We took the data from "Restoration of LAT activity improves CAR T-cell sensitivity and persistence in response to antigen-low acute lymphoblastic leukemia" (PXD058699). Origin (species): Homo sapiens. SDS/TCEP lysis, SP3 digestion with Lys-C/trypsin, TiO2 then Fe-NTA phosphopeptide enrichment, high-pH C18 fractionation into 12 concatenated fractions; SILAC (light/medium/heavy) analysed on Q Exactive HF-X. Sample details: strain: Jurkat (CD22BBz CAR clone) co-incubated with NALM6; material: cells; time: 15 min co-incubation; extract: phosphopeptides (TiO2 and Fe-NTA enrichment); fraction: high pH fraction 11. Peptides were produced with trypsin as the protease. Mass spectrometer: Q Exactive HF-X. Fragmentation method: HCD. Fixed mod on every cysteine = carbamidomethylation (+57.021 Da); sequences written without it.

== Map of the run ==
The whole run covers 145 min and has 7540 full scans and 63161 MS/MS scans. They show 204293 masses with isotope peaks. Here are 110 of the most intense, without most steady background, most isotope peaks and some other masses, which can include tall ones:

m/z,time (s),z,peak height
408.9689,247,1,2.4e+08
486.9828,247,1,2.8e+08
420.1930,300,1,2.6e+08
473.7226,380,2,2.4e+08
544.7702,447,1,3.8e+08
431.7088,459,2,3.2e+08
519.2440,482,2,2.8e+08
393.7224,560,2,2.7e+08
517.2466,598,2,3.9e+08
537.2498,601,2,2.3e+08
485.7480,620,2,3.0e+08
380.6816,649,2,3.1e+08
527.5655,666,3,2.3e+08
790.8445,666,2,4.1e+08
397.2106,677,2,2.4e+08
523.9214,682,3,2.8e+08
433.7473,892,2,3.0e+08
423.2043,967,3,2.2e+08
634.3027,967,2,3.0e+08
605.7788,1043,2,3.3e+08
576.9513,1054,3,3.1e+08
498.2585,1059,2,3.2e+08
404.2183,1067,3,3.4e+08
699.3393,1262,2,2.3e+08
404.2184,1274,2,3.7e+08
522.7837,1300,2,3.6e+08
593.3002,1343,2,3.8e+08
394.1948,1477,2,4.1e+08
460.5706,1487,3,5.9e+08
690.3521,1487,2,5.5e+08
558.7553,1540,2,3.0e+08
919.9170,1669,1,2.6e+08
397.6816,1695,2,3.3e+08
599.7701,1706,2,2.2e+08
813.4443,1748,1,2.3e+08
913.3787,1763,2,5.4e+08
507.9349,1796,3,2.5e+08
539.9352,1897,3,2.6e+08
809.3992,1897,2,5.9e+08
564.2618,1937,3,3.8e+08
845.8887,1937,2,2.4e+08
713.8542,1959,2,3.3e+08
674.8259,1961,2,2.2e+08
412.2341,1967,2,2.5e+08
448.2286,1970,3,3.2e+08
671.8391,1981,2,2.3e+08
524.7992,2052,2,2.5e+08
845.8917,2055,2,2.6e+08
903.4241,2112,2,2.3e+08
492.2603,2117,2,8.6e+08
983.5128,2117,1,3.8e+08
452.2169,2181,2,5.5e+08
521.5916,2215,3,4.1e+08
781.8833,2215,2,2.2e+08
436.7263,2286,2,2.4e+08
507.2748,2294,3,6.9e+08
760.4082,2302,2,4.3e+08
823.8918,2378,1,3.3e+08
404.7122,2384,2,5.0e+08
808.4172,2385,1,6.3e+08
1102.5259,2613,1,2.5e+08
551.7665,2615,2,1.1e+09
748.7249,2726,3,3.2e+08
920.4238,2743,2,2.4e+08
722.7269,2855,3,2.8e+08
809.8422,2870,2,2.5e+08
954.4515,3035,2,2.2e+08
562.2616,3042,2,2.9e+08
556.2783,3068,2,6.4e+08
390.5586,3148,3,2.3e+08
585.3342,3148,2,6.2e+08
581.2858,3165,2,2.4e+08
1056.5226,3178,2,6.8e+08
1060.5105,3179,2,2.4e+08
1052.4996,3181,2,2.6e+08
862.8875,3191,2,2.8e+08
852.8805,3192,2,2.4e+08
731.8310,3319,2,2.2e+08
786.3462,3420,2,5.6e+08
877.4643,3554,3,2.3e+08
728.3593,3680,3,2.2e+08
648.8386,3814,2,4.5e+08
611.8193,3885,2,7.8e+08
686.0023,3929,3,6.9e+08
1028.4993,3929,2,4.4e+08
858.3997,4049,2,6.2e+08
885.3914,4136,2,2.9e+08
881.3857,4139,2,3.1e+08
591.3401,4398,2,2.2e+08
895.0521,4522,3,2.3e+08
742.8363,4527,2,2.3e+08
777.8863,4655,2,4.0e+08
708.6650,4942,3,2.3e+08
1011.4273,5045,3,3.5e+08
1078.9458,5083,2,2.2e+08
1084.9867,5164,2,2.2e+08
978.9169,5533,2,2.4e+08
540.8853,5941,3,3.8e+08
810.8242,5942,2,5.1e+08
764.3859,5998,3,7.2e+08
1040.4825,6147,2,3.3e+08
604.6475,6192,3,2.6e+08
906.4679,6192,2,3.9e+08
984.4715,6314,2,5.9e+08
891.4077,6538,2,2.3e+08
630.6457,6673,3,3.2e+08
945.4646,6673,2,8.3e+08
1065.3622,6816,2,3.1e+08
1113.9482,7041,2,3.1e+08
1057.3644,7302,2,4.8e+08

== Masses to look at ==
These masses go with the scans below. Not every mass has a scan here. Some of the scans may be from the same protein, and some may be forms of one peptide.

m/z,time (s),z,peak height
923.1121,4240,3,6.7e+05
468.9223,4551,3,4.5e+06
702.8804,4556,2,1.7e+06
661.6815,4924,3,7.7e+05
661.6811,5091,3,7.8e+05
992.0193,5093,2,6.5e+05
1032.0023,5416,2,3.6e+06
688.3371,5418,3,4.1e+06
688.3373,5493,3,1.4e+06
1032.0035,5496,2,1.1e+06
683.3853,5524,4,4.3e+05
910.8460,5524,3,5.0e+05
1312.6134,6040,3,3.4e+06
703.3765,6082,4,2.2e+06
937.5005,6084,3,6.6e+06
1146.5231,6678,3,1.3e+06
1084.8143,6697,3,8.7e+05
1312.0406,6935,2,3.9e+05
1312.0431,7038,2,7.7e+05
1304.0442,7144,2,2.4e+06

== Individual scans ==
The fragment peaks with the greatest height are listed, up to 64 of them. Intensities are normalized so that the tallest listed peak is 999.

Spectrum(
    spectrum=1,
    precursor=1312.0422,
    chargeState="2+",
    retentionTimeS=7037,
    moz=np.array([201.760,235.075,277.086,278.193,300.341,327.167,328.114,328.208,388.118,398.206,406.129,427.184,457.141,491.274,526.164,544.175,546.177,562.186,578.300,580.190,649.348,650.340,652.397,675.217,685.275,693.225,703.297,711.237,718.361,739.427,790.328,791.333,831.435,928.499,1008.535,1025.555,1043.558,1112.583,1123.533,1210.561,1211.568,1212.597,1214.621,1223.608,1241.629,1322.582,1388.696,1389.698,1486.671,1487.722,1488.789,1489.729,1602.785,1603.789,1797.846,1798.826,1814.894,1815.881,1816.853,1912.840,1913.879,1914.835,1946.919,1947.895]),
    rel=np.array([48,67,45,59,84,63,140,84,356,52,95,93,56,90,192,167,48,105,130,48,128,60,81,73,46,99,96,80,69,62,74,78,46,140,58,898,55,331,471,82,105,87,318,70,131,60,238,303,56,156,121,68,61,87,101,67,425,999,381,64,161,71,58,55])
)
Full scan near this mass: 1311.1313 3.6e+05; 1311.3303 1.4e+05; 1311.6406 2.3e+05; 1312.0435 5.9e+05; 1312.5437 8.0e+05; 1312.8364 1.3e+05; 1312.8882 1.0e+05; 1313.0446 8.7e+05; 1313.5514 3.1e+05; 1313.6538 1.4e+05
Possible identities:
- EEM[Oxidation]SSMPDDVFESPPLS[Phospho]ASYFR[Label:13C(6)] (prob. 99%)
Source protein: Inactive rhomboid protein 2 (RHBDF2, Q6PJF5)
What each peak is:
* 1025.555 = y9-H3PO4
* 1123.533 = y9
* 1814.894 = y16-H3PO4
* 388.118 = b3-H2O
* 1112.583 = y10-H3PO4
* 1389.698 = y12-H3PO4 iso1
* 1388.696 = y12-H3PO4
* 928.499 = y8-H3PO4
* 328.114 = internal PDD
* 1241.629 = y11-H3PO4
* 578.300 = y4
* 649.348 = y5
* 1211.568 = y10 iso1
* 562.186 = b5-H2O
* 693.225 = b6-H2O
* 703.297 = internal PDDVFE
* 406.129 = b3
* 427.184 = internal PDDV
* 491.274 = y3
* 1603.789 = y14-H3PO4 iso1
* 328.208 = y2
* 1210.561 = y10
* 711.237 = b6
* 718.361 = y6-H3PO4
* 235.075 = internal M[Oxidation]S
* 1912.840 = y16
* 1602.785 = y14-H3PO4
* 1322.582 = y11-NH3
* 1486.671 = y12
* 580.190 = b5
* 831.435 = y7-H3PO4
* 277.086 = internal EM[Oxidation]

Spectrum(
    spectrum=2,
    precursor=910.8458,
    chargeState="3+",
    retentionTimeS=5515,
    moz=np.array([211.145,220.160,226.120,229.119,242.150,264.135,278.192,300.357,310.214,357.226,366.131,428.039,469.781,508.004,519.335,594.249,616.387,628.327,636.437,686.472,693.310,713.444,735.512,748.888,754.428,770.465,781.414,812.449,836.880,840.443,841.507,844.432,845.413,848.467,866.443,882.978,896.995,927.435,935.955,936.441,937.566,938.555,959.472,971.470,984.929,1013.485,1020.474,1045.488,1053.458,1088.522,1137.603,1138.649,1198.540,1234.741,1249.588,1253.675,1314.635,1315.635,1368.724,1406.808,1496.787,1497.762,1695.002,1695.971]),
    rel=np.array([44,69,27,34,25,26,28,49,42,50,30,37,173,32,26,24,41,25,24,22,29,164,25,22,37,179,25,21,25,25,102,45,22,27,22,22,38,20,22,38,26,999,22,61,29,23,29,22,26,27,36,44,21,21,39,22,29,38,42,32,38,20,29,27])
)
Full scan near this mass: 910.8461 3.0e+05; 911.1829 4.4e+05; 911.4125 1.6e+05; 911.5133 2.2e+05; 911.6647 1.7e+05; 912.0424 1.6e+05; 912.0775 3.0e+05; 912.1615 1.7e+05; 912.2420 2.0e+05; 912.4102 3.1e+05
Possible identities:
- SK[Label:2H(4)]S[Phospho]PPK[Label:2H(4)]VPIVIQDDSLPAGPPPQIR[Label:13C(6)] (prob. 95%)
Source protein: SUZ RNA-binding domain-containing (SZRD1, Q7Z422)
What each peak is:
* 938.555 = y9
* 770.465 = y7
* 469.781 = y9++
* 713.444 = y6
* 841.507 = y8
* 220.160 = b2
* 357.226 = y6++
* 1138.649 = y11
* 211.145 = internal PI
* 310.214 = internal VPI
* 1368.724 = y13
* 616.387 = y5
* 1496.787 = y14
* 896.995 = b16++
* 1695.002 = b16-H3PO4
* 226.120 = internal PQ
* 519.335 = y4
* 840.443 = b15++
* 242.150 = b5-H3PO4++
* 636.437 = internal PPK[Label:2H(4)]VPI
* 748.888 = y14++
* 1253.675 = y12
* 1234.741 = b11
* 812.449 = b7

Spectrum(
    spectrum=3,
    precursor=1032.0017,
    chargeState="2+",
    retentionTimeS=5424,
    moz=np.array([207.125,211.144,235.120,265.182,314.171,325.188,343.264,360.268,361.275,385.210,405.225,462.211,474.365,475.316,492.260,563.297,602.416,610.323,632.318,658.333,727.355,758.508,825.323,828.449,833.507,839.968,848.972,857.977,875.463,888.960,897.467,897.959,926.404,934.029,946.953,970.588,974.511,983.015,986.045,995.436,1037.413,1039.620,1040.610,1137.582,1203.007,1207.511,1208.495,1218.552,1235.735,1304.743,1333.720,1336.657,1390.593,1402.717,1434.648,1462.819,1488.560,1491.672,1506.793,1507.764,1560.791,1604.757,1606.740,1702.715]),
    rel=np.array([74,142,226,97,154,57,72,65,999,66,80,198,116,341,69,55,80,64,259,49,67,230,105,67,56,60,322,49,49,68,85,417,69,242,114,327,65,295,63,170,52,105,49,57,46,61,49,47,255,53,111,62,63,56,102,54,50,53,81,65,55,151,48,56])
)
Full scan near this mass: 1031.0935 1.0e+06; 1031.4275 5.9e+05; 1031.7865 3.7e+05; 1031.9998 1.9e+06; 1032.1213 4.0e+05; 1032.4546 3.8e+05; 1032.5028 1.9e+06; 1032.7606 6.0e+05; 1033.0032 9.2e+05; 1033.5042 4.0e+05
Possible identities:
- GIPHSAS[Phospho]PVS[Phospho]PDGVQIPLK[Label:2H(4)] (prob. 99%)
Source protein: Inactive rhomboid protein 2 (RHBDF2, Q6PJF5)
What each peak is:
* 361.275 = y3
* 897.959 = y17-H3PO4++
* 970.588 = y9
* 983.015 = p-H3PO4++
* 632.318 = b7-H3PO4
* 1235.735 = y12-H3PO4
* 758.508 = y7
* 235.120 = internal PH
* 995.436 = b10-H3PO4
* 1604.757 = b16-H3PO4
* 211.144 = internal IP
* 474.365 = y4
* 946.953 = y17++
* 1333.720 = y12
* 1039.620 = y10-H3PO4
* 405.225 = b4
* 602.416 = y5
* 207.125 = internal PH-CO
* 343.264 = y3-H2O
* 492.260 = b5
* 926.404 = b9
* 828.449 = b9-H3PO4
* 610.323 = y11-NH3++
* 1207.511 = b12-H3PO4
* 1137.582 = y10
* 1402.717 = y13-H3PO4
* 1702.715 = b16
* 1560.791 = y15-H3PO4
* 563.297 = b6
* 1491.672 = b15-H3PO4

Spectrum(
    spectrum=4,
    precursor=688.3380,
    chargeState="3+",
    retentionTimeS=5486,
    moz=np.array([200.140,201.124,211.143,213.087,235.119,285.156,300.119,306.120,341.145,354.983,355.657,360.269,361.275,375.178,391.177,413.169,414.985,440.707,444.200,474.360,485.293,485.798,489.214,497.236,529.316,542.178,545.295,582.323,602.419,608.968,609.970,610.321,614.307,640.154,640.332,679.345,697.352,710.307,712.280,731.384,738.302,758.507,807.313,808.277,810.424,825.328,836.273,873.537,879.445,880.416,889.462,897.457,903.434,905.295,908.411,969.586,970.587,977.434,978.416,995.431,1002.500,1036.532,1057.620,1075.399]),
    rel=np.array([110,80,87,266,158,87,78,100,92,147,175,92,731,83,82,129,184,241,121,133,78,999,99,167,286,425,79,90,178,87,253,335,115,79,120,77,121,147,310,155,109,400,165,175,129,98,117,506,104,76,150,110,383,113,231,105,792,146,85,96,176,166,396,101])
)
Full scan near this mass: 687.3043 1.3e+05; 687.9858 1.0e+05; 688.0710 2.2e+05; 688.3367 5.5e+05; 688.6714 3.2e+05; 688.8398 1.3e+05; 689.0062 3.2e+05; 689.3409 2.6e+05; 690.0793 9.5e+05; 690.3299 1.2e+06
Same neutral mass as scan 3, at another charge. A modification may sit on another residue here, which would move the fragments between the two sites. Recurring here: that scan's y3, y4, y5, y7 and y9.
Possible identities:
- GIPHS[Phospho]AS[Phospho]PVSPDGVQIPLK[Label:2H(4)] (prob. 90%)
Source protein: Inactive rhomboid protein 2 (RHBDF2, Q6PJF5)
What each peak is:
* 485.798 = y9++
* 970.587 = y9
* 361.275 = y3
* 873.537 = y8
* 758.507 = y7
* 1057.620 = y10
* 610.321 = internal PDGVQI
* 712.280 = b7-H3PO4
* 529.316 = y10++
* 213.087 = internal PD
* 908.411 = b9-H3PO4
* 602.419 = y5
* 497.236 = internal PDGVQ
* 235.119 = internal PH
* 474.360 = y4
* 1075.399 = b10-H2O
* 995.431 = b10-H3PO4
* 211.143 = internal IP
* 285.156 = internal GVQ
* 640.154 = internal PHS[Phospho]AS[Phospho]
* 300.119 = internal SPD

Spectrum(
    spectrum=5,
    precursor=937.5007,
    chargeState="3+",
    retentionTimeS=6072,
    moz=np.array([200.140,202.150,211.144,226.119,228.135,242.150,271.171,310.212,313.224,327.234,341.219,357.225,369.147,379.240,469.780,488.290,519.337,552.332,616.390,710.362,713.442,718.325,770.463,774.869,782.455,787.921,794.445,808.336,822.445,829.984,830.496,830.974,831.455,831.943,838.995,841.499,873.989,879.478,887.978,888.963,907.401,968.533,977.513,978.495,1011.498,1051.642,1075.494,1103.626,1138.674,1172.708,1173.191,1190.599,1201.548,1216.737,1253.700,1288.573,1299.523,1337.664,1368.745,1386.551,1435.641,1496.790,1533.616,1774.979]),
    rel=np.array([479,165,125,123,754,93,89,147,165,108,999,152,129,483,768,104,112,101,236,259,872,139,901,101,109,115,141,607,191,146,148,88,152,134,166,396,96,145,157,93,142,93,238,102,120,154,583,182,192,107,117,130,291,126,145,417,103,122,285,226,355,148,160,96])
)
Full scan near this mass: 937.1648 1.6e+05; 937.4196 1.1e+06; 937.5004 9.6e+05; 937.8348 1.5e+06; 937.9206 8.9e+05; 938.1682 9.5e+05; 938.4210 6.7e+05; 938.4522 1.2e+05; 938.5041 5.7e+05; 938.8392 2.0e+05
Compared with scan 2, the neutral mass is about 79.96 Da heavier. Recurring here: that scan's y6, y6++, y7, y8, y9++, y11, y12 and y14.
Possible identities:
- S[Phospho]K[Label:2H(4)]S[Phospho]PPK[Label:2H(4)]VPIVIQDDSLPAGPPPQIR[Label:13C(6)] (prob. 99%)
Source protein: SUZ RNA-binding domain-containing (SZRD1, Q7Z422)
What each peak is:
* 341.219 = internal VIQ
* 770.463 = y7
* 713.442 = y6
* 469.780 = y9++
* 841.499 = y8
* 616.390 = y5
* 1138.674 = y11
* 202.150 = b2-H3PO4
* 887.978 = b16-H3PO4++
* 1051.642 = y10
* 357.225 = y6++
* 831.455 = b15-H3PO4++
* 1496.790 = y14
* 310.212 = internal VPI
* 1253.700 = y12
* 794.445 = b7-H3PO4
* 369.147 = b3-H3PO4
* 1216.737 = b11-H3PO4
* 226.119 = internal PAG
* 787.921 = b14-H3PO4++
* 519.337 = y4
* 327.234 = internal PPK[Label:2H(4)]
* 552.332 = b10-H3PO4++
* 1774.979 = b16-H3PO4

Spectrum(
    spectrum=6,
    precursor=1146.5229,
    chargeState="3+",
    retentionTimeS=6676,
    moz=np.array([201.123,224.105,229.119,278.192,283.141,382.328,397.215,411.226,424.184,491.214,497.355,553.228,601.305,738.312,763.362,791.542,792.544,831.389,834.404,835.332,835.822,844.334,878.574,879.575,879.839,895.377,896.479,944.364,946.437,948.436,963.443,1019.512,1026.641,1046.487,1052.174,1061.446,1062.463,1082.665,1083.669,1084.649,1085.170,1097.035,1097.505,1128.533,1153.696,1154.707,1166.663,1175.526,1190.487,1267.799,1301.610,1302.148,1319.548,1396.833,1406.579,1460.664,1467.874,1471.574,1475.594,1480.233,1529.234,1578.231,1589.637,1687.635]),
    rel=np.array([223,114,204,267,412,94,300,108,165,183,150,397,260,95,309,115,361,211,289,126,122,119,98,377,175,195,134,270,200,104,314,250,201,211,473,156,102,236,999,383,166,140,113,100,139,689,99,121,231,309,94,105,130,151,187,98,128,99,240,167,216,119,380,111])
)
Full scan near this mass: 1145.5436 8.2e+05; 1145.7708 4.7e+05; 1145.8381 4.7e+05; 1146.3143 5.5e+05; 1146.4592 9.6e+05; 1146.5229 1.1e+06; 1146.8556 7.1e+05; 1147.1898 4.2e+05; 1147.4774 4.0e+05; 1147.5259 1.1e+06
Possible identities:
- NAPPGGDEPLAETES[Phospho]ES[Phospho]EAELAGFSPVVDVK[Label:2H(4)]K[Label:2H(4)] (prob. 45%)
- NAPPGGDEPLAET[Phospho]ES[Phospho]ESEAELAGFSPVVDVK[Label:2H(4)]K[Label:2H(4)] (prob. 25%)
- NAPPGGDEPLAET[Phospho]ESES[Phospho]EAELAGFSPVVDVK[Label:2H(4)]K[Label:2H(4)] (prob. 20%)
Too few site-determining ions to place the modification firmly.
Source protein: Reticulophagy regulator 2 (RETREG2, Q8NC44)
What each peak is under the best match:
* 1083.669 = y10
* 1154.707 = y11
* 283.141 = b3
* 553.228 = internal PPGGDE
* 879.575 = y8
* 792.544 = y7
* 1267.799 = y12
* 1529.234 = y29-H3PO4++
* 1026.641 = y9
* 424.184 = internal PPGGD
* 1396.833 = y13
* 497.355 = y4
* 1467.874 = y14
* 1578.231 = y29++
* 411.226 = internal EPLA
* 948.436 = b10
* 738.312 = b8
* 382.328 = y3

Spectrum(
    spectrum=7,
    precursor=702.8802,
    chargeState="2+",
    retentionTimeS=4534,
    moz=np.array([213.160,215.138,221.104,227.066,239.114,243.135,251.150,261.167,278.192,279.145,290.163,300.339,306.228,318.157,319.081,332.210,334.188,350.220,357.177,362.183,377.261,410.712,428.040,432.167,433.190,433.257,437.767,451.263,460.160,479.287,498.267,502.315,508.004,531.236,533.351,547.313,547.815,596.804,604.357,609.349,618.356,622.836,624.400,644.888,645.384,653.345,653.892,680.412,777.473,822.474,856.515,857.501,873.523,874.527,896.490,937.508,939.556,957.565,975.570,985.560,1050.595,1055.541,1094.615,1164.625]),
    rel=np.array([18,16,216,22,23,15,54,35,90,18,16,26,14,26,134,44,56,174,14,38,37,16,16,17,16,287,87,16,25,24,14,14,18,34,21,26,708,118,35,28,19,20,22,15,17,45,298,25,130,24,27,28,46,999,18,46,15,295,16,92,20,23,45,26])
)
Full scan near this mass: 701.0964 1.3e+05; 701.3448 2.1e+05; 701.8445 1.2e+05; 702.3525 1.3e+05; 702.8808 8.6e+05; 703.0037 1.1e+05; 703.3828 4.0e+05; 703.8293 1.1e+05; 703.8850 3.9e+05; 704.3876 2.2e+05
Possible identities:
- VLHT[Phospho]PPFGVVPR[Label:13C(6)] (prob. 99%)
Source protein: Isoform 3 of BCL11 transcription factor A (BCL11A, Q9H165-3)
What each peak is:
* 874.527 = y8
* 547.815 = y10-H3PO4++
* 653.892 = p-H3PO4++
* 957.565 = y9-H3PO4
* 433.257 = b4-H3PO4
* 350.220 = b3
* 319.081 = internal HT[Phospho]
* 777.473 = y7
* 596.804 = y10++
* 278.192 = y2
* 437.767 = y8++
* 251.150 = internal LH
* 1094.615 = y10-H3PO4
* 653.345 = y11++
* 332.210 = b3-H2O
* 377.261 = y3
* 604.357 = y11-H3PO4++
* 261.167 = y2-NH3
* 531.236 = b4
* 857.501 = y8-NH3
* 479.287 = y9-H3PO4++
* 1055.541 = y9
* 533.351 = y5
* 213.160 = b2
* 432.167 = internal LHT[Phospho]

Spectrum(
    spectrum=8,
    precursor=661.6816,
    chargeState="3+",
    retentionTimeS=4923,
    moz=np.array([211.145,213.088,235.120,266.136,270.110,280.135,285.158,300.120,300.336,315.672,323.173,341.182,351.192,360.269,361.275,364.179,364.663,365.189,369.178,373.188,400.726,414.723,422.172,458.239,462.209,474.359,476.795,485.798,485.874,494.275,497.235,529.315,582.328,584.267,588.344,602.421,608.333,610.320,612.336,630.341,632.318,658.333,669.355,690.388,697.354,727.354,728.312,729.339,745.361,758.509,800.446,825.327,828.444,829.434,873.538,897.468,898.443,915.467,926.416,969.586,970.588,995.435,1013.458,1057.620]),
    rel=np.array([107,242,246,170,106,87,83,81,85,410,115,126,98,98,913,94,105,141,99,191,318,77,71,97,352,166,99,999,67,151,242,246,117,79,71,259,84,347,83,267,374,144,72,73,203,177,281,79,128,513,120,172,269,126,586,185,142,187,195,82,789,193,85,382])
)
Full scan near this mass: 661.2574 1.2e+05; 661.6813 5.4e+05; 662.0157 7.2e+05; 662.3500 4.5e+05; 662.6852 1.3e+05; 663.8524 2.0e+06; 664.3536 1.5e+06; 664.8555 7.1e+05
Against scan 3, the neutral mass is about 79.97 Da lighter. Shared peaks include scan 3's b9, y3, y4, y5, y7 and y9. Shifted by that mass: that scan's y10 to 1057.620.
Possible identities:
- GIPHSAS[Phospho]PVSPDGVQIPLK[Label:2H(4)] (prob. 80%)
- GIPHS[Phospho]ASPVSPDGVQIPLK[Label:2H(4)] (prob. 20%)
Too few site-determining ions to place the modification firmly.
Source protein: Inactive rhomboid protein 2 (RHBDF2, Q6PJF5)
What each peak is under the best match:
* 485.798 = y9++
* 361.275 = y3
* 970.588 = y9
* 873.538 = y8
* 758.509 = y7
* 1057.620 = y10
* 632.318 = b7-H3PO4
* 610.320 = internal PDGVQI
* 828.444 = b9-H3PO4
* 602.421 = y5
* 529.315 = y10++
* 235.120 = internal PH
* 497.235 = internal PDGVQ
* 213.088 = internal PD
* 926.416 = b9
* 995.435 = b10-H2O
* 915.467 = b10-H3PO4
* 474.359 = y4
* 365.189 = b8-H3PO4++
* 211.145 = internal IP
* 270.110 = internal PDG
* 369.178 = internal PDGV
* 476.795 = y9-H2O++
* 458.239 = b10-H3PO4++
* 285.158 = internal GVQ
* 300.120 = internal SPD
* 414.723 = b9-H3PO4++

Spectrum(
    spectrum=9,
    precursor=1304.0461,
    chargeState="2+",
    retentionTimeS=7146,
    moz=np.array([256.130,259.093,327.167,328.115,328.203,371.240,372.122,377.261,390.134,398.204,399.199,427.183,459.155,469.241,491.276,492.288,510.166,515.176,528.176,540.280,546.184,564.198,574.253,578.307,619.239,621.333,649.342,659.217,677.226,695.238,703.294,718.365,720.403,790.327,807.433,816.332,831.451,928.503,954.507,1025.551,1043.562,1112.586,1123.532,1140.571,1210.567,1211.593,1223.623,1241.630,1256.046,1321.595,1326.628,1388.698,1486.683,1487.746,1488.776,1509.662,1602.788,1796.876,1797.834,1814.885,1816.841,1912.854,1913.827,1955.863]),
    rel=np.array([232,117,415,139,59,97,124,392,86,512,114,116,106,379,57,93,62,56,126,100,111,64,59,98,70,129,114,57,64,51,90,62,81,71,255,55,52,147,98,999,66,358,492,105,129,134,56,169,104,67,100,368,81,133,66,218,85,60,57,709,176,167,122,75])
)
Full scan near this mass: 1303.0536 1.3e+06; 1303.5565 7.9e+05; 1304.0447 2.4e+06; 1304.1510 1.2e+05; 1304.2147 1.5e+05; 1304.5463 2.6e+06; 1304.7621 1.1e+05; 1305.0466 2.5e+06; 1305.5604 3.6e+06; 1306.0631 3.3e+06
Relative to scan 1, the neutral mass is about 15.99 Da lighter. Shared peaks include that scan's y2, y3, y4, y5, y9, y10, y12 and y16. Moved by the same mass: scan 1's b3 to 390.134, b5 to 564.198, b6 to 695.238.
Possible identities:
- EEMSSMPDDVFESPPLS[Phospho]ASYFR[Label:13C(6)] (prob. 98%)
Source protein: Inactive rhomboid protein 2 (RHBDF2, Q6PJF5)
What each peak is:
* 1025.551 = y9-H3PO4
* 1814.885 = y16-H3PO4
* 1123.532 = y9
* 1388.698 = y12-H3PO4
* 1112.586 = y10-H3PO4
* 1241.630 = y11-H3PO4
* 1912.854 = y16
* 928.503 = y8-H3PO4
* 328.115 = internal PDD
* 1210.567 = y10
* 372.122 = b3-H2O
* 259.093 = b2
* 427.183 = internal PDDV
* 649.342 = y5
* 546.184 = b5-H2O
* 459.155 = b4-H2O
* 578.307 = y4
* 703.294 = internal PDDVFE
* 390.134 = b3
* 1602.788 = y14-H3PO4
* 1486.683 = y12
* 1321.595 = y11-H2O
* 677.226 = b6-H2O
* 564.198 = b5
* 718.365 = y6-H3PO4
* 574.253 = internal PDDVF
* 328.203 = y2
* 491.276 = y3
* 816.332 = y6
* 831.451 = y7-H3PO4
* 695.238 = b6

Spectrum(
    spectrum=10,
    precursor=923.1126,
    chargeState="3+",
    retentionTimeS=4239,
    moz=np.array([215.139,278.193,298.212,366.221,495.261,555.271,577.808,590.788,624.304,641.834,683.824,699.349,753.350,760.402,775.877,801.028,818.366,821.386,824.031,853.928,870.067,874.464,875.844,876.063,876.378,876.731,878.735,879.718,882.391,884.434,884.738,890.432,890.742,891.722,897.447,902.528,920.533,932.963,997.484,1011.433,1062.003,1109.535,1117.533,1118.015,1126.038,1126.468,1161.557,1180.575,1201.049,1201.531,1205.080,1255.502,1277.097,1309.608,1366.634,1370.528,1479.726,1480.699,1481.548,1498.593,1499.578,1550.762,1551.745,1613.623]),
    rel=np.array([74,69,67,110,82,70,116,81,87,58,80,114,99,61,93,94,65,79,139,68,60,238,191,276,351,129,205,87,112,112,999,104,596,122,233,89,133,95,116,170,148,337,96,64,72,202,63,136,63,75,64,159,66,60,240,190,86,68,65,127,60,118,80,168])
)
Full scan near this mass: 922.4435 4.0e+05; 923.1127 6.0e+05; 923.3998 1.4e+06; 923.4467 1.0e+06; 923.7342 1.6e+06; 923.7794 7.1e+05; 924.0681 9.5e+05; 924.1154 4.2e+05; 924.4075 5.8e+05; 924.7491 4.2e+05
Possible identities:
- LTGSSAQEEASGVALGEAPDHSYESLR[Label:13C(6)] (prob. 99%)
Source protein: Delta(3,5)-Delta(2,4)-dienoyl-CoA isomerase, mitochondrial (ECH1, Q13011)
What each peak is:
* 1109.535 = y9
* 1366.634 = y12
* 897.447 = y7
* 1062.003 = y20++
* 1180.575 = y10
* 1550.762 = y14
* 997.484 = y19++
* 1117.533 = y21-NH3++
* 932.963 = y18++
* 775.877 = y14++
* 1479.726 = y13
* 590.788 = y10++
* 683.824 = y12++
* 215.139 = b2
* 1126.038 = y21++
* 555.271 = y9++
* 853.928 = y16++
* 1277.097 = y25++
* 1205.080 = y23++
* 1161.557 = y22++
* 760.402 = y6
* 1309.608 = y11

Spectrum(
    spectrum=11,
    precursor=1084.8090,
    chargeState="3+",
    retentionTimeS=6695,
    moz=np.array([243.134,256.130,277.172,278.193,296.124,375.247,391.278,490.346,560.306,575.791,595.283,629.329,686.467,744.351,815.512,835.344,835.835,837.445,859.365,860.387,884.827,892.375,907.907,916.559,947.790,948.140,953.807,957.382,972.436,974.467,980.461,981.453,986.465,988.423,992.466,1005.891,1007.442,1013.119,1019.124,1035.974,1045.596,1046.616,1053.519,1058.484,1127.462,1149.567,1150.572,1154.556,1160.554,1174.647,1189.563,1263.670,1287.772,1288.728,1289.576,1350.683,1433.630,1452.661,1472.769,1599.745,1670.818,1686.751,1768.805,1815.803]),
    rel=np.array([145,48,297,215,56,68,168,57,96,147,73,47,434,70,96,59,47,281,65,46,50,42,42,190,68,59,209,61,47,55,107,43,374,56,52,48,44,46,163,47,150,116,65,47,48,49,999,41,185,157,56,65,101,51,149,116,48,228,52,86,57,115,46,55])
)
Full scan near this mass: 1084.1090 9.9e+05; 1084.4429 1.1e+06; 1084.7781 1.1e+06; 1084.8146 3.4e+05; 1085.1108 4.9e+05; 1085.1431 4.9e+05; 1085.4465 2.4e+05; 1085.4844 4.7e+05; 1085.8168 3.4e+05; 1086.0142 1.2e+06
Possible identities:
- ATT[Phospho]PQLTDVS[Phospho]EDLDQQSLPSEPEETLSR[Label:13C(6)] (prob. 45%)
- ATTPQLT[Phospho]DVS[Phospho]EDLDQQSLPSEPEETLSR[Label:13C(6)] (prob. 15%)
- AT[Phospho]TPQLTDVS[Phospho]EDLDQQSLPSEPEETLSR[Label:13C(6)] (prob. 10%)
- ATT[Phospho]PQLT[Phospho]DVSEDLDQQSLPSEPEETLSR[Label:13C(6)] (prob. 10%)
Too few site-determining ions to place the modification firmly.
Source protein: Reticulophagy regulator 2 (RETREG2, Q8NC44), if the peptide is right
What each peak is under the best match:
* 1150.572 = y10
* 837.445 = y7
* 575.791 = y10++
* 1350.683 = y12
* 1263.670 = y11
* 1053.519 = y9
* 256.130 = b3-H3PO4
* 1433.630 = b13-H3PO4
* 1007.442 = b9

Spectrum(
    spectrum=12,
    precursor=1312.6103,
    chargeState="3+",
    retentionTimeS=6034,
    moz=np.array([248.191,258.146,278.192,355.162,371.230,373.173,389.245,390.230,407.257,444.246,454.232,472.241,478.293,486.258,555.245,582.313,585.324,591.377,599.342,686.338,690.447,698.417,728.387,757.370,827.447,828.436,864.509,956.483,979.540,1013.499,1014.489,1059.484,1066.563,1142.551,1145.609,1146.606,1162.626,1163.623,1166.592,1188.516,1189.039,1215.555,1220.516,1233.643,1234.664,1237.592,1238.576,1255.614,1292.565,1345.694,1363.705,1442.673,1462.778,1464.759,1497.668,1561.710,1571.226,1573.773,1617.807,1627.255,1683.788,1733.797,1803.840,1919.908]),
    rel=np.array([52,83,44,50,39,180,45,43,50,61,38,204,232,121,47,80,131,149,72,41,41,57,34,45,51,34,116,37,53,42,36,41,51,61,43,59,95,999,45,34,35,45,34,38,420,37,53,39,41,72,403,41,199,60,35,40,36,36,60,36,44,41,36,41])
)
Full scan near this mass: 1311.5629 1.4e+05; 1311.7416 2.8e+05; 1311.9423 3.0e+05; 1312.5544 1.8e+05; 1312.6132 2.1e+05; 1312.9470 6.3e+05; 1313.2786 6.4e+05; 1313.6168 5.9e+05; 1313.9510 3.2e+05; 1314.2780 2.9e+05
Possible identities:
- VDTGVILEEGELK[Label:2H(4)]DDGEDS[Phospho]EMQVEAPSDSSVIAQQK[Label:2H(4)] (prob. 99%)
Source protein: Cleavage and polyadenylation specificity factor subunit 2 (CPSF2, Q9P2I0)
What each peak is:
* 1163.623 = y11
* 1234.664 = y12
* 1363.705 = y13
* 478.293 = y4
* 472.241 = b5
* 1462.778 = y14
* 373.173 = b4
* 591.377 = y5
* 585.324 = b6
* 864.509 = y8
* 258.146 = internal TGV
* 582.313 = y11++
* 1345.694 = y13-H2O
* 444.246 = a5
* 1142.551 = b11
* 1617.807 = b15
* 1146.606 = y11-NH3
* 698.417 = b7
* 979.540 = y9
* 827.447 = b8
* 1066.563 = y10
* 407.257 = y3
* 355.162 = b4-H2O
* 389.245 = y7++
* 1683.788 = y31-H3PO4++
* 390.230 = y3-NH3
* 1145.609 = y11-H2O
* 1013.499 = b10
* 1919.908 = y18-H3PO4
* 690.447 = y6
* 371.230 = internal TGVI
* 454.232 = b5-H2O
* 956.483 = b9
* 1627.255 = y30-H3PO4++

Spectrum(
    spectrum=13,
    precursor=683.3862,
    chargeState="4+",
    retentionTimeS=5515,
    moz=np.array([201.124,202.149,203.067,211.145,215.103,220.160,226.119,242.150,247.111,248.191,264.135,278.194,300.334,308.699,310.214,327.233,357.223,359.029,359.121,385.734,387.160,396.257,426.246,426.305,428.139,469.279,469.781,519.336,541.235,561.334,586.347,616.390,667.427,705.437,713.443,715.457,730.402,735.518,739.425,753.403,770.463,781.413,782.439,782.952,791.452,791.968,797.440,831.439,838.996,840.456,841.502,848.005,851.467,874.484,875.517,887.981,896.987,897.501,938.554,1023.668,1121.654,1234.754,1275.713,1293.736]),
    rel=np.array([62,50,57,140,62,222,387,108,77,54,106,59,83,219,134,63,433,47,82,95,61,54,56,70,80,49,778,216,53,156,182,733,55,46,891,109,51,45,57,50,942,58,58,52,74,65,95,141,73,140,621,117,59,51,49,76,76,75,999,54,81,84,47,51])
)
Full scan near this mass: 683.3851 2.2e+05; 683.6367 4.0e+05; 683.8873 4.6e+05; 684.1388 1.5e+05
Same neutral mass as scan 2, in a different charge state and at about the same time. Recurring here: that scan's y4, y5, y6, y6++, y7, y8, y9 and y9++.
Possible identities:
- SK[Label:2H(4)]S[Phospho]PPK[Label:2H(4)]VPIVIQDDSLPAGPPPQIR[Label:13C(6)] (prob. 95%)
Source protein: SUZ RNA-binding domain-containing (SZRD1, Q7Z422)
What each peak is:
* 938.554 = y9
* 770.463 = y7
* 713.443 = y6
* 469.781 = y9++
* 616.390 = y5
* 841.502 = y8
* 357.223 = y6++
* 226.119 = internal PQ
* 220.160 = b2
* 308.699 = y5++
* 519.336 = y4
* 561.334 = b10++
* 831.439 = b15-H2O++
* 211.145 = internal PI
* 840.456 = b15++
* 310.214 = internal VPI
* 848.005 = b16-H3PO4++
* 242.150 = b5-H3PO4++
* 385.734 = y7++
* 1234.754 = b11
* 359.121 = internal QDD
* 1121.654 = b10
* 887.981 = b16-H2O++
* 896.987 = b16++
* 791.452 = b15-H3PO4++
* 426.305 = internal PPK[Label:2H(4)]V
* 327.233 = internal PPK[Label:2H(4)]
* 201.124 = internal SL
* 387.160 = b3
* 203.067 = internal DS
* 739.425 = b13++
* 202.149 = b2-H2O
* 1275.713 = b24++

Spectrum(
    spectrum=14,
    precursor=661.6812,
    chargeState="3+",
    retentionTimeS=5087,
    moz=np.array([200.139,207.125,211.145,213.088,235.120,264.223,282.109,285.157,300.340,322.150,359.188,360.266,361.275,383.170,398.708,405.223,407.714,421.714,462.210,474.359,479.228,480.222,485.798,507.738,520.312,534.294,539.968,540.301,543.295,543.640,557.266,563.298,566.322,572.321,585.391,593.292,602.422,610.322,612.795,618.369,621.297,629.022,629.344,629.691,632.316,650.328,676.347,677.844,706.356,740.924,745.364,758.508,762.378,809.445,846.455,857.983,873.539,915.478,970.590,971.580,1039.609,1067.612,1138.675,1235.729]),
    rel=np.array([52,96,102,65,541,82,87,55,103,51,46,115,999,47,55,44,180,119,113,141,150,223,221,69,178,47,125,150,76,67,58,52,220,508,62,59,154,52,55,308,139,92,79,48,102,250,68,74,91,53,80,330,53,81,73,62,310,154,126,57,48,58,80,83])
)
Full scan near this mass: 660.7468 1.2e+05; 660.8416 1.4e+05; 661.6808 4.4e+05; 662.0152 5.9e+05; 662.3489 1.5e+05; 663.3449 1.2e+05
Against scan 3, this peptide measures about 79.97 Da lighter. Recurring here: scan 3's b4, b6, y3, y4, y5, y7 and y9. Shifted by that mass: scan 3's b9 to 846.455.
Possible identities:
- GIPHSASPVS[Phospho]PDGVQIPLK[Label:2H(4)] (prob. 99%)
Source protein: Inactive rhomboid protein 2 (RHBDF2, Q6PJF5)
What each peak is:
* 361.275 = y3
* 235.120 = internal PH
* 758.508 = y7
* 873.539 = y8
* 618.369 = y12-H3PO4++
* 650.328 = b7
* 480.222 = internal PHSAS
* 485.798 = y9++
* 520.312 = y10-H3PO4++
* 602.422 = y5
* 915.478 = b10-H3PO4
* 474.359 = y4
* 970.590 = y9
* 211.145 = internal IP
* 632.316 = b7-H2O
* 207.125 = internal PH-CO
* 629.022 = p-H3PO4+++
* 706.356 = b15-H3PO4++
* 1235.729 = y12-H3PO4
* 264.223 = y2
* 809.445 = y16-H3PO4++
* 1138.675 = y11-H3PO4
* 846.455 = b9
* 213.088 = internal PD
* 585.391 = y5-NH3
* 857.983 = y17-H3PO4++
* 285.157 = internal GVQ
* 740.924 = y15-H3PO4++
* 610.322 = y11-NH3++
* 563.298 = b6
* 322.150 = internal PHS
* 1039.609 = y10-H3PO4
* 383.170 = internal HSAS
* 405.223 = b4

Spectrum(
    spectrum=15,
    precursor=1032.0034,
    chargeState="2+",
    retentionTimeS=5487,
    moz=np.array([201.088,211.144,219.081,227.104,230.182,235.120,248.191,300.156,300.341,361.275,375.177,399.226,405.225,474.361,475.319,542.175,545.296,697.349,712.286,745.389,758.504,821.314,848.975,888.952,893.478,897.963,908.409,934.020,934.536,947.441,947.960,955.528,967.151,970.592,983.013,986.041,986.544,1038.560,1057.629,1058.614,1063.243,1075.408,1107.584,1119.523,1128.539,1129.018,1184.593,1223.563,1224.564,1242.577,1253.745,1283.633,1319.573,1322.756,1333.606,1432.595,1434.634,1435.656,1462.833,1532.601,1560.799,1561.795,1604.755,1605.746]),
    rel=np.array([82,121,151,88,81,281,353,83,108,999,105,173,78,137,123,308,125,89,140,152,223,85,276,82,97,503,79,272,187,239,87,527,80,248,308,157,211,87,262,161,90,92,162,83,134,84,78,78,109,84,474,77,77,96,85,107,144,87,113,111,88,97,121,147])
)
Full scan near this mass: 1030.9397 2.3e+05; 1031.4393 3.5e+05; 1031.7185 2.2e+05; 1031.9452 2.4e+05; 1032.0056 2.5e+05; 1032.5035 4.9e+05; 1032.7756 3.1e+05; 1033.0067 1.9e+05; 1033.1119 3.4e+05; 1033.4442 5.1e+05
The same neutral mass as scan 4, in a different charge state and at about the same time. The peaks in common include scan 4's y3, y4, y7, y9 and y10.
Possible identities:
- GIPHS[Phospho]AS[Phospho]PVSPDGVQIPLK[Label:2H(4)] (prob. 95%)
Source protein: Inactive rhomboid protein 2 (RHBDF2, Q6PJF5)
What each peak is:
* 361.275 = y3
* 897.963 = y17-H3PO4++
* 1253.745 = y12
* 983.013 = p-H3PO4++
* 1057.629 = y10
* 970.592 = y9
* 758.504 = y7
* 1605.746 = b16-H3PO4 iso1
* 712.286 = b7-H3PO4
* 474.361 = y4
* 1604.755 = b16-H3PO4
* 1561.795 = y15-H3PO4 iso1
* 1322.756 = y13-H3PO4
* 1075.408 = b10-H2O
* 1560.799 = y15-H3PO4
* 908.409 = b9-H3PO4
* 405.225 = b4

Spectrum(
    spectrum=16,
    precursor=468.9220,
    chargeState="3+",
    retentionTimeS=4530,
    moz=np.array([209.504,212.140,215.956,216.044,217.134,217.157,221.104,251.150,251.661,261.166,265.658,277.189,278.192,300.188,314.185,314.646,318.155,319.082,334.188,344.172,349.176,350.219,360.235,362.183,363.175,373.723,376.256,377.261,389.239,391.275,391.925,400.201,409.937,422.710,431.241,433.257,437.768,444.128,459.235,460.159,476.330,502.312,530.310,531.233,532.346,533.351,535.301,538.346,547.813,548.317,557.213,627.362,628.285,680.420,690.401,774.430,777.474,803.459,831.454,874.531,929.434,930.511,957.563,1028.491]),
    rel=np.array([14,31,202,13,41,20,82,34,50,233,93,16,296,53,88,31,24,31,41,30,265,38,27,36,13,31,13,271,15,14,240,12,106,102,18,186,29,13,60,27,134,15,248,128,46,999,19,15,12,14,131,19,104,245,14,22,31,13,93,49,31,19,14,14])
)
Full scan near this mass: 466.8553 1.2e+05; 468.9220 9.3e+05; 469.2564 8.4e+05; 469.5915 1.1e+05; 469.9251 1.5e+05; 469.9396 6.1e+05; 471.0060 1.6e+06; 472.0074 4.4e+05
Same neutral mass as scan 7, at another charge and at about the same time. Recurring here: that scan's b3, b4, y2, y3, y5, y7, y8 and y8++.
Possible identities:
- VLHT[Phospho]PPFGVVPR[Label:13C(6)] (prob. 99%)
Source protein: Isoform 3 of BCL11 transcription factor A (BCL11A, Q9H165-3)
What each peak is:
* 533.351 = y5
* 278.192 = y2
* 377.261 = y3
* 530.310 = b5-H3PO4
* 680.420 = y6
* 261.166 = y2-NH3
* 433.257 = b4-H3PO4
* 476.330 = y4
* 531.233 = b4
* 628.285 = b5
* 265.658 = b5-H3PO4++
* 831.454 = b8-H3PO4
* 314.185 = b6-H3PO4++
* 874.531 = y8
* 217.134 = b4-H3PO4++
* 350.219 = b3
* 251.150 = internal LH
* 777.474 = y7
* 929.434 = b8
* 319.082 = internal HT[Phospho]
* 314.646 = b5++
* 437.768 = y8++
* 360.235 = y3-NH3
* 774.430 = b7-H3PO4
* 627.362 = b6-H3PO4
* 930.511 = b9-H3PO4
* 389.239 = y7++
* 1028.491 = b9
* 957.563 = y9-H3PO4
* 548.317 = y10-H3PO4++ iso1
* 363.175 = b6++
* 547.813 = y10-H3PO4++

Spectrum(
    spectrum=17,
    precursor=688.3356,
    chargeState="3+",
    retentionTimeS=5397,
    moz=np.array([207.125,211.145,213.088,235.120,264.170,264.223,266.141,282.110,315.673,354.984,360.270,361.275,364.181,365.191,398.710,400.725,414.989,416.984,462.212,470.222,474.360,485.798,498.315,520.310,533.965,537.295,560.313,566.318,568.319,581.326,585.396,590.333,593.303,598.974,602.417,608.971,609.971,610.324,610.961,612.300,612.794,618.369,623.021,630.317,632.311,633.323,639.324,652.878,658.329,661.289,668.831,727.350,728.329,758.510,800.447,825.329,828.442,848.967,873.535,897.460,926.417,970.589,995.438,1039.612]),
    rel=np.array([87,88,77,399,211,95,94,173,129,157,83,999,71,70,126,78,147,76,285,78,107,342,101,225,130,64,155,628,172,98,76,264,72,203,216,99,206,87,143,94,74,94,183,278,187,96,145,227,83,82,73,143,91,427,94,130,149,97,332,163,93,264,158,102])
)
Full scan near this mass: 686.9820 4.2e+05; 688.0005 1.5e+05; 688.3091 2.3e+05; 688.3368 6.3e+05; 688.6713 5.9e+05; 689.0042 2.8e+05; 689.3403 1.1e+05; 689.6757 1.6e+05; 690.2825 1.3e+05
The same neutral mass as scan 3, in a different charge state and at about the same time. Shared peaks include that scan's b9, y3, y4, y5, y7 and y9.
Possible identities:
- GIPHSAS[Phospho]PVS[Phospho]PDGVQIPLK[Label:2H(4)] (prob. 80%)
- GIPHS[Phospho]ASPVS[Phospho]PDGVQIPLK[Label:2H(4)] (prob. 15%)
Too few site-determining ions to place the modification firmly.
Source protein: Inactive rhomboid protein 2 (RHBDF2, Q6PJF5)
What each peak is under the best match:
* 361.275 = y3
* 758.510 = y7
* 485.798 = y9++
* 873.535 = y8
* 970.589 = y9
* 520.310 = y10-H3PO4++
* 602.417 = y5
* 632.311 = b7-H3PO4
* 995.438 = b10-H3PO4
* 828.442 = b9-H3PO4
* 474.360 = y4
* 1039.612 = y10-H3PO4
* 264.223 = y2
* 618.369 = y12-H3PO4++
* 926.417 = b9
* 610.324 = y11-NH3++
* 585.396 = y5-NH3
* 365.191 = b8-H3PO4++

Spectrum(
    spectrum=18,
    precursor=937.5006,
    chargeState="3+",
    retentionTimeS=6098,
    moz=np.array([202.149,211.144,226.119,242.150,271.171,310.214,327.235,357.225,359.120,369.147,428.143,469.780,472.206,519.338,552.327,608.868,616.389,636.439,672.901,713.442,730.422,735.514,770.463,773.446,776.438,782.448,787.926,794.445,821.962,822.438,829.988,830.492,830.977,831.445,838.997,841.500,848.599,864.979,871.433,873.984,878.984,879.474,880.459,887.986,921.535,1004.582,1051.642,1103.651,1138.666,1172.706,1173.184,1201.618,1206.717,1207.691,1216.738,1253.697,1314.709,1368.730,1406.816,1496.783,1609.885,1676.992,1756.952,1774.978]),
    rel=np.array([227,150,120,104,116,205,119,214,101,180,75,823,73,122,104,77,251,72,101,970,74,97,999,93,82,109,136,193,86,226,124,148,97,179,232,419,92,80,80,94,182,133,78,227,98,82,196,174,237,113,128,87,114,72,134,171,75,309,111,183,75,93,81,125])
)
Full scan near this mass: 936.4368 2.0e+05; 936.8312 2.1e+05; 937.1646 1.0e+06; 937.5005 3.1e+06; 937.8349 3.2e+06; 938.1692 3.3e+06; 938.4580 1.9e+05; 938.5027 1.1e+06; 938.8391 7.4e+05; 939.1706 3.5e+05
The same precursor as scan 5 and at about the same time. Recurring here: scan 5's y6++, y7, y8, y9++, y10, y11, y12 and y14.
Possible identities:
- S[Phospho]K[Label:2H(4)]S[Phospho]PPK[Label:2H(4)]VPIVIQDDSLPAGPPPQIR[Label:13C(6)] (prob. 99%)
Source protein: SUZ RNA-binding domain-containing (SZRD1, Q7Z422)
What each peak is:
* 770.463 = y7
* 713.442 = y6
* 469.780 = y9++
* 841.500 = y8
* 1368.730 = y13
* 616.389 = y5
* 1138.666 = y11
* 202.149 = b2-H3PO4
* 887.986 = b16-H3PO4++
* 357.225 = y6++
* 310.214 = internal VPI
* 1051.642 = y10
* 794.445 = b7-H3PO4
* 1496.783 = y14
* 369.147 = b3-H3PO4
* 831.445 = b15-H3PO4++
* 1103.651 = b10-H3PO4
* 1253.697 = y12
* 211.144 = internal PI
* 787.926 = b14-H3PO4++
* 1216.738 = b11-H3PO4
* 1774.978 = b16-H3PO4
* 519.338 = y4
* 226.119 = internal PQ
* 327.235 = internal PPK[Label:2H(4)]
* 552.327 = b10-H3PO4++
* 242.150 = internal IQ
* 359.120 = internal QDD
* 672.901 = b12-H3PO4++
* 921.535 = y9-NH3
* 1201.618 = b10
* 1004.582 = b9-H3PO4
* 871.433 = b15-H2O++
* 608.868 = b11-H3PO4++
* 1314.709 = b11
* 472.206 = internal IQDD
* 636.439 = internal PPK[Label:2H(4)]VPI

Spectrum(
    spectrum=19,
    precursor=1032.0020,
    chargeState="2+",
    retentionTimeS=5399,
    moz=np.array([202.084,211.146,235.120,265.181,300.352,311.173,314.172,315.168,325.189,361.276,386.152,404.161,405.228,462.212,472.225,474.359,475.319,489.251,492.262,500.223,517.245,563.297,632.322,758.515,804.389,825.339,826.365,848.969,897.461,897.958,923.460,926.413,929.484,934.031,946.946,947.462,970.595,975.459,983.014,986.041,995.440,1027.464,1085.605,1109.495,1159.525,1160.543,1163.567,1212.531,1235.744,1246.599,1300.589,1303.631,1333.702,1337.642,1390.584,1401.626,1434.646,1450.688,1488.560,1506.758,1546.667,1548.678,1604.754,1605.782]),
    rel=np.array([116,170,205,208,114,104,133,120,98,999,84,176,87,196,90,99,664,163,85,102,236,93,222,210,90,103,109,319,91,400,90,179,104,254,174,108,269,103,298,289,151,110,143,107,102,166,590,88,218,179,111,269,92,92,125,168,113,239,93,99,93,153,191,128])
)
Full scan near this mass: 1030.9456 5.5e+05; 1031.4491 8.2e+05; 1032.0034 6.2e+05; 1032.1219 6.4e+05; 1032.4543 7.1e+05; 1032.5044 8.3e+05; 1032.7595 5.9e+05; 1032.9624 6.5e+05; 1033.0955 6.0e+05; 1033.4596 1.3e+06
The same precursor as scan 3 and at about the same time. Recurring here: that scan's b6, b9, y3, y4, y7, y9, y12 and y17++.
Possible identities:
- GIPHSAS[Phospho]PVS[Phospho]PDGVQIPLK[Label:2H(4)] (prob. 99%)
Source protein: Inactive rhomboid protein 2 (RHBDF2, Q6PJF5)
What each peak is:
* 361.276 = y3
* 897.958 = y17-H3PO4++
* 983.014 = p-H3PO4++
* 970.595 = y9
* 632.322 = b7-H3PO4
* 1235.744 = y12-H3PO4
* 758.515 = y7
* 1604.754 = b16-H3PO4
* 926.413 = b9
* 946.946 = y17++
* 995.440 = b10-H3PO4
* 474.359 = y4
* 563.297 = b6
* 1333.702 = y12
* 405.228 = b4
* 492.262 = b5

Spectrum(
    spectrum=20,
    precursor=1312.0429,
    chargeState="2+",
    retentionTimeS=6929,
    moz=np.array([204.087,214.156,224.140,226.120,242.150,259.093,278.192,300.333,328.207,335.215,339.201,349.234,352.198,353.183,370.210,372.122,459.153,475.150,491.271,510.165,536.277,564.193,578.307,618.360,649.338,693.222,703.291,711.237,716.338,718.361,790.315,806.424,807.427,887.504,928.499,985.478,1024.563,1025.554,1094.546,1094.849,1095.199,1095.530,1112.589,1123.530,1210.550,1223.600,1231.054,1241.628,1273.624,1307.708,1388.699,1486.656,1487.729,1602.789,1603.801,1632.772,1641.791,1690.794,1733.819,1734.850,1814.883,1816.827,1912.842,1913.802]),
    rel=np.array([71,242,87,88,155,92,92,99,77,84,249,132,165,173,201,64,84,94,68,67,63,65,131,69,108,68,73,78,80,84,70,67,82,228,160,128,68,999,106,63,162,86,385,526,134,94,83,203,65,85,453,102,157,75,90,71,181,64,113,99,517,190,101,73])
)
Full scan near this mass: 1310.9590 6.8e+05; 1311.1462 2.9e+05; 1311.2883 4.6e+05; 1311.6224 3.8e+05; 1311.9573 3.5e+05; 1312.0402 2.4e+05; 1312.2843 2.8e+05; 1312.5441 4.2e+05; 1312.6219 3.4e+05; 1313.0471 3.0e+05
The same precursor as scan 1, but 2 min earlier. A modification may sit on another residue here, which would move the fragments between the two sites. Recurring here: that scan's y2, y3, y4, y5, y9, y10, y12 and y16.
Possible identities:
- EEMSSM[Oxidation]PDDVFESPPLS[Phospho]ASYFR[Label:13C(6)] (prob. 98%)
Source protein: Inactive rhomboid protein 2 (RHBDF2, Q6PJF5)
What each peak is:
* 1025.554 = y9-H3PO4
* 1123.530 = y9
* 1814.883 = y16-H3PO4
* 1388.699 = y12-H3PO4
* 1112.589 = y10-H3PO4
* 1241.628 = y11-H3PO4
* 928.499 = y8-H3PO4
* 1210.550 = y10
* 578.307 = y4
* 649.338 = y5
* 1486.656 = y12
* 1912.842 = y16
* 475.150 = internal M[Oxidation]PDD
* 259.093 = b2
* 1603.801 = y14-H3PO4 iso1
* 459.153 = b4-H2O
* 718.361 = y6-H3PO4
* 711.237 = b6
* 328.207 = y2
* 1602.789 = y14-H3PO4
* 703.291 = internal PDDVFE
* 693.222 = b6-H2O
* 491.271 = y3
* 564.193 = b5
* 372.122 = b3-H2O

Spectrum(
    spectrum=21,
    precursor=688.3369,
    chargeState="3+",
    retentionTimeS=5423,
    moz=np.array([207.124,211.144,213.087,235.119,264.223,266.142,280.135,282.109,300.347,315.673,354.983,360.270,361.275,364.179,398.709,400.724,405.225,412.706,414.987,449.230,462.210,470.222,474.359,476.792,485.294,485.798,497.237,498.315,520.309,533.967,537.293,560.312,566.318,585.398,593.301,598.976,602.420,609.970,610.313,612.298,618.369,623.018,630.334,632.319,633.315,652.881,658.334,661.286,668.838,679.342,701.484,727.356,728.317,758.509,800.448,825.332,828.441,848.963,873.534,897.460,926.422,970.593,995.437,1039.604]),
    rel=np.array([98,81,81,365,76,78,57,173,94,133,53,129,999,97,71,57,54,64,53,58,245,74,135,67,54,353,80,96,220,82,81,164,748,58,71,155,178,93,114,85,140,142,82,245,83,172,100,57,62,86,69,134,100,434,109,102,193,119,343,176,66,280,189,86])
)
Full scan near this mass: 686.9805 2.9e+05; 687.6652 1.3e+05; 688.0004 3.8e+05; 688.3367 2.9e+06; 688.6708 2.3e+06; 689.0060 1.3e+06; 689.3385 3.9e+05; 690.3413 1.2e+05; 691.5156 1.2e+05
The same neutral mass as scan 3, at another charge and at about the same time. Shared peaks include that scan's b4, b9, y3, y4, y5, y7 and y9.
Possible identities:
- GIPHSAS[Phospho]PVS[Phospho]PDGVQIPLK[Label:2H(4)] (prob. 80%)
- GIPHS[Phospho]ASPVS[Phospho]PDGVQIPLK[Label:2H(4)] (prob. 20%)
Too few site-determining ions to place the modification firmly.
Source protein: Inactive rhomboid protein 2 (RHBDF2, Q6PJF5)
What each peak is under the best match:
* 361.275 = y3
* 758.509 = y7
* 235.119 = internal PH
* 485.798 = y9++
* 873.534 = y8
* 970.593 = y9
* 632.319 = b7-H3PO4
* 520.309 = y10-H3PO4++
* 828.441 = b9-H3PO4
* 995.437 = b10-H3PO4
* 602.420 = y5
* 618.369 = y12-H3PO4++
* 474.359 = y4
* 610.313 = y11-NH3++
* 207.124 = internal PH-CO
* 1039.604 = y10-H3PO4
* 213.087 = internal PD
* 211.144 = internal IP
* 497.237 = internal PDGVQ
* 264.223 = y2
* 701.484 = y6
* 476.792 = y9-H2O++
* 926.422 = b9
* 585.398 = y5-NH3
* 405.225 = b4

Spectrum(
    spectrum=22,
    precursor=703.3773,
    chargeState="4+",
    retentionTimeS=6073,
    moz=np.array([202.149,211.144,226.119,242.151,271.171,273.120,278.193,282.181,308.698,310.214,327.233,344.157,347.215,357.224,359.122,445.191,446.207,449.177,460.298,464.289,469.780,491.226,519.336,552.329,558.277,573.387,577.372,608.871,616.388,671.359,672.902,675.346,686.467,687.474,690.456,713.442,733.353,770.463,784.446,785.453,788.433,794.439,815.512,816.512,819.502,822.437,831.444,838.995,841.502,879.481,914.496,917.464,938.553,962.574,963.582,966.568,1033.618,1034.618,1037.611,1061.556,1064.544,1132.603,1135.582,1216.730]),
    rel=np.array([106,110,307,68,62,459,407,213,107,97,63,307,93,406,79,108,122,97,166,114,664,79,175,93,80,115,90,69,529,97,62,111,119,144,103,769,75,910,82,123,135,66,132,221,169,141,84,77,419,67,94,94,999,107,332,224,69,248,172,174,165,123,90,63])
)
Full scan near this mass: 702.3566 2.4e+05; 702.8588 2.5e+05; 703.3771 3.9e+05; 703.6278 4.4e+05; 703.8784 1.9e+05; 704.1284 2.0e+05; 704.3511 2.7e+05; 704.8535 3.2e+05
The same neutral mass as scan 18, at another charge and at about the same time. Shared peaks include scan 18's y4, y5, y6, y6++, y7, y8 and y9++.
Possible identities:
- S[Phospho]K[Label:2H(4)]S[Phospho]PPK[Label:2H(4)]VPIVIQDDSLPAGPPPQIR[Label:13C(6)] (prob. 99%)
Source protein: SUZ RNA-binding domain-containing (SZRD1, Q7Z422)
What each peak is:
* 938.553 = y9
* 770.463 = y7
* 713.442 = y6
* 469.780 = y9++
* 616.388 = y5
* 841.502 = y8
* 357.224 = y6++
* 226.119 = internal PQ
* 1034.618 = y10-NH3
* 282.181 = internal LPA
* 519.336 = y4
* 211.144 = internal PI
* 308.698 = y5++
* 202.149 = b2-H3PO4
* 310.214 = internal VPI
* 552.329 = b10-H3PO4++
* 831.444 = b15-H3PO4++
* 558.277 = b14+++
* 359.122 = internal QDD
* 608.871 = b11-H3PO4++
* 242.151 = internal IQ
* 794.439 = b7-H3PO4
* 327.233 = internal PPK[Label:2H(4)]
* 1216.730 = b11-H3PO4
* 672.902 = b12-H3PO4++

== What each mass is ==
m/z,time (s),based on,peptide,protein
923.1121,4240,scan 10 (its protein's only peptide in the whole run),LTGSSAQEEASGVALGEAPDHSYESLR[Label:13C(6)],ECH1 (rests on one peptide)
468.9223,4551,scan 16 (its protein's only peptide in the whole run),VLHT[Phospho]PPFGVVPR[Label:13C(6)],BCL11A (rests on one peptide)
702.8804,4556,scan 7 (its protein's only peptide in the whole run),VLHT[Phospho]PPFGVVPR[Label:13C(6)],BCL11A (rests on one peptide)
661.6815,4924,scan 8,GIPHSAS[Phospho]PVSPDGVQIPLK[Label:2H(4)] (site uncertain),RHBDF2
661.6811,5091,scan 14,GIPHSASPVS[Phospho]PDGVQIPLK[Label:2H(4)],RHBDF2
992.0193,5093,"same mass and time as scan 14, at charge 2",GIPHSASPVS[Phospho]PDGVQIPLK[Label:2H(4)],RHBDF2
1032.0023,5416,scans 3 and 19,GIPHSAS[Phospho]PVS[Phospho]PDGVQIPLK[Label:2H(4)],RHBDF2
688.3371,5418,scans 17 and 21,GIPHSAS[Phospho]PVS[Phospho]PDGVQIPLK[Label:2H(4)] (site uncertain),RHBDF2
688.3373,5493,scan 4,GIPHS[Phospho]AS[Phospho]PVSPDGVQIPLK[Label:2H(4)],RHBDF2
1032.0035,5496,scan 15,GIPHS[Phospho]AS[Phospho]PVSPDGVQIPLK[Label:2H(4)],RHBDF2
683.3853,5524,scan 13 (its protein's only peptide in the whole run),SK[Label:2H(4)]S[Phospho]PPK[Label:2H(4)]VPIVIQDDSLPAGPPPQIR[Label:13C(6)],SZRD1 (rests on one peptide)
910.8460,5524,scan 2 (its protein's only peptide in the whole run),SK[Label:2H(4)]S[Phospho]PPK[Label:2H(4)]VPIVIQDDSLPAGPPPQIR[Label:13C(6)],SZRD1 (rests on one peptide)
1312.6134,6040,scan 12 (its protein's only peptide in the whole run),VDTGVILEEGELK[Label:2H(4)]DDGEDS[Phospho]EMQVEAPSDSSVIAQQK[Label:2H(4)],CPSF2 (rests on one peptide)
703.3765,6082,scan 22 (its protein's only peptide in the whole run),S[Phospho]K[Label:2H(4)]S[Phospho]PPK[Label:2H(4)]VPIVIQDDSLPAGPPPQIR[Label:13C(6)],SZRD1 (rests on one peptide)
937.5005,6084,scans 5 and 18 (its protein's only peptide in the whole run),S[Phospho]K[Label:2H(4)]S[Phospho]PPK[Label:2H(4)]VPIVIQDDSLPAGPPPQIR[Label:13C(6)],SZRD1 (rests on one peptide)
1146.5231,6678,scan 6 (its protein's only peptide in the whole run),NAPPGGDEPLAETES[Phospho]ES[Phospho]EAELAGFSPVVDVK[Label:2H(4)]K[Label:2H(4)] (site uncertain),RETREG2 (rests on one peptide)
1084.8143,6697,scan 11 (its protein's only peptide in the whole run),ATT[Phospho]PQLTDVS[Phospho]EDLDQQSLPSEPEETLSR[Label:13C(6)] (only a guess),"RETREG2, if the peptide is right (rests on one peptide)"
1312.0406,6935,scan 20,EEMSSM[Oxidation]PDDVFESPPLS[Phospho]ASYFR[Label:13C(6)],RHBDF2
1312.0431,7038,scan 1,EEM[Oxidation]SSMPDDVFESPPLS[Phospho]ASYFR[Label:13C(6)],RHBDF2
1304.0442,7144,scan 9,EEMSSMPDDVFESPPLS[Phospho]ASYFR[Label:13C(6)],RHBDF2

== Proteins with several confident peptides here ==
- Scans 1, 3, 4, 8, 9, 14, 15, 17, 19, 20 and 21: 2 peptides of Inactive rhomboid protein 2 (RHBDF2, Q6PJF5). These scans cover residues 297-337 of its 856 residues.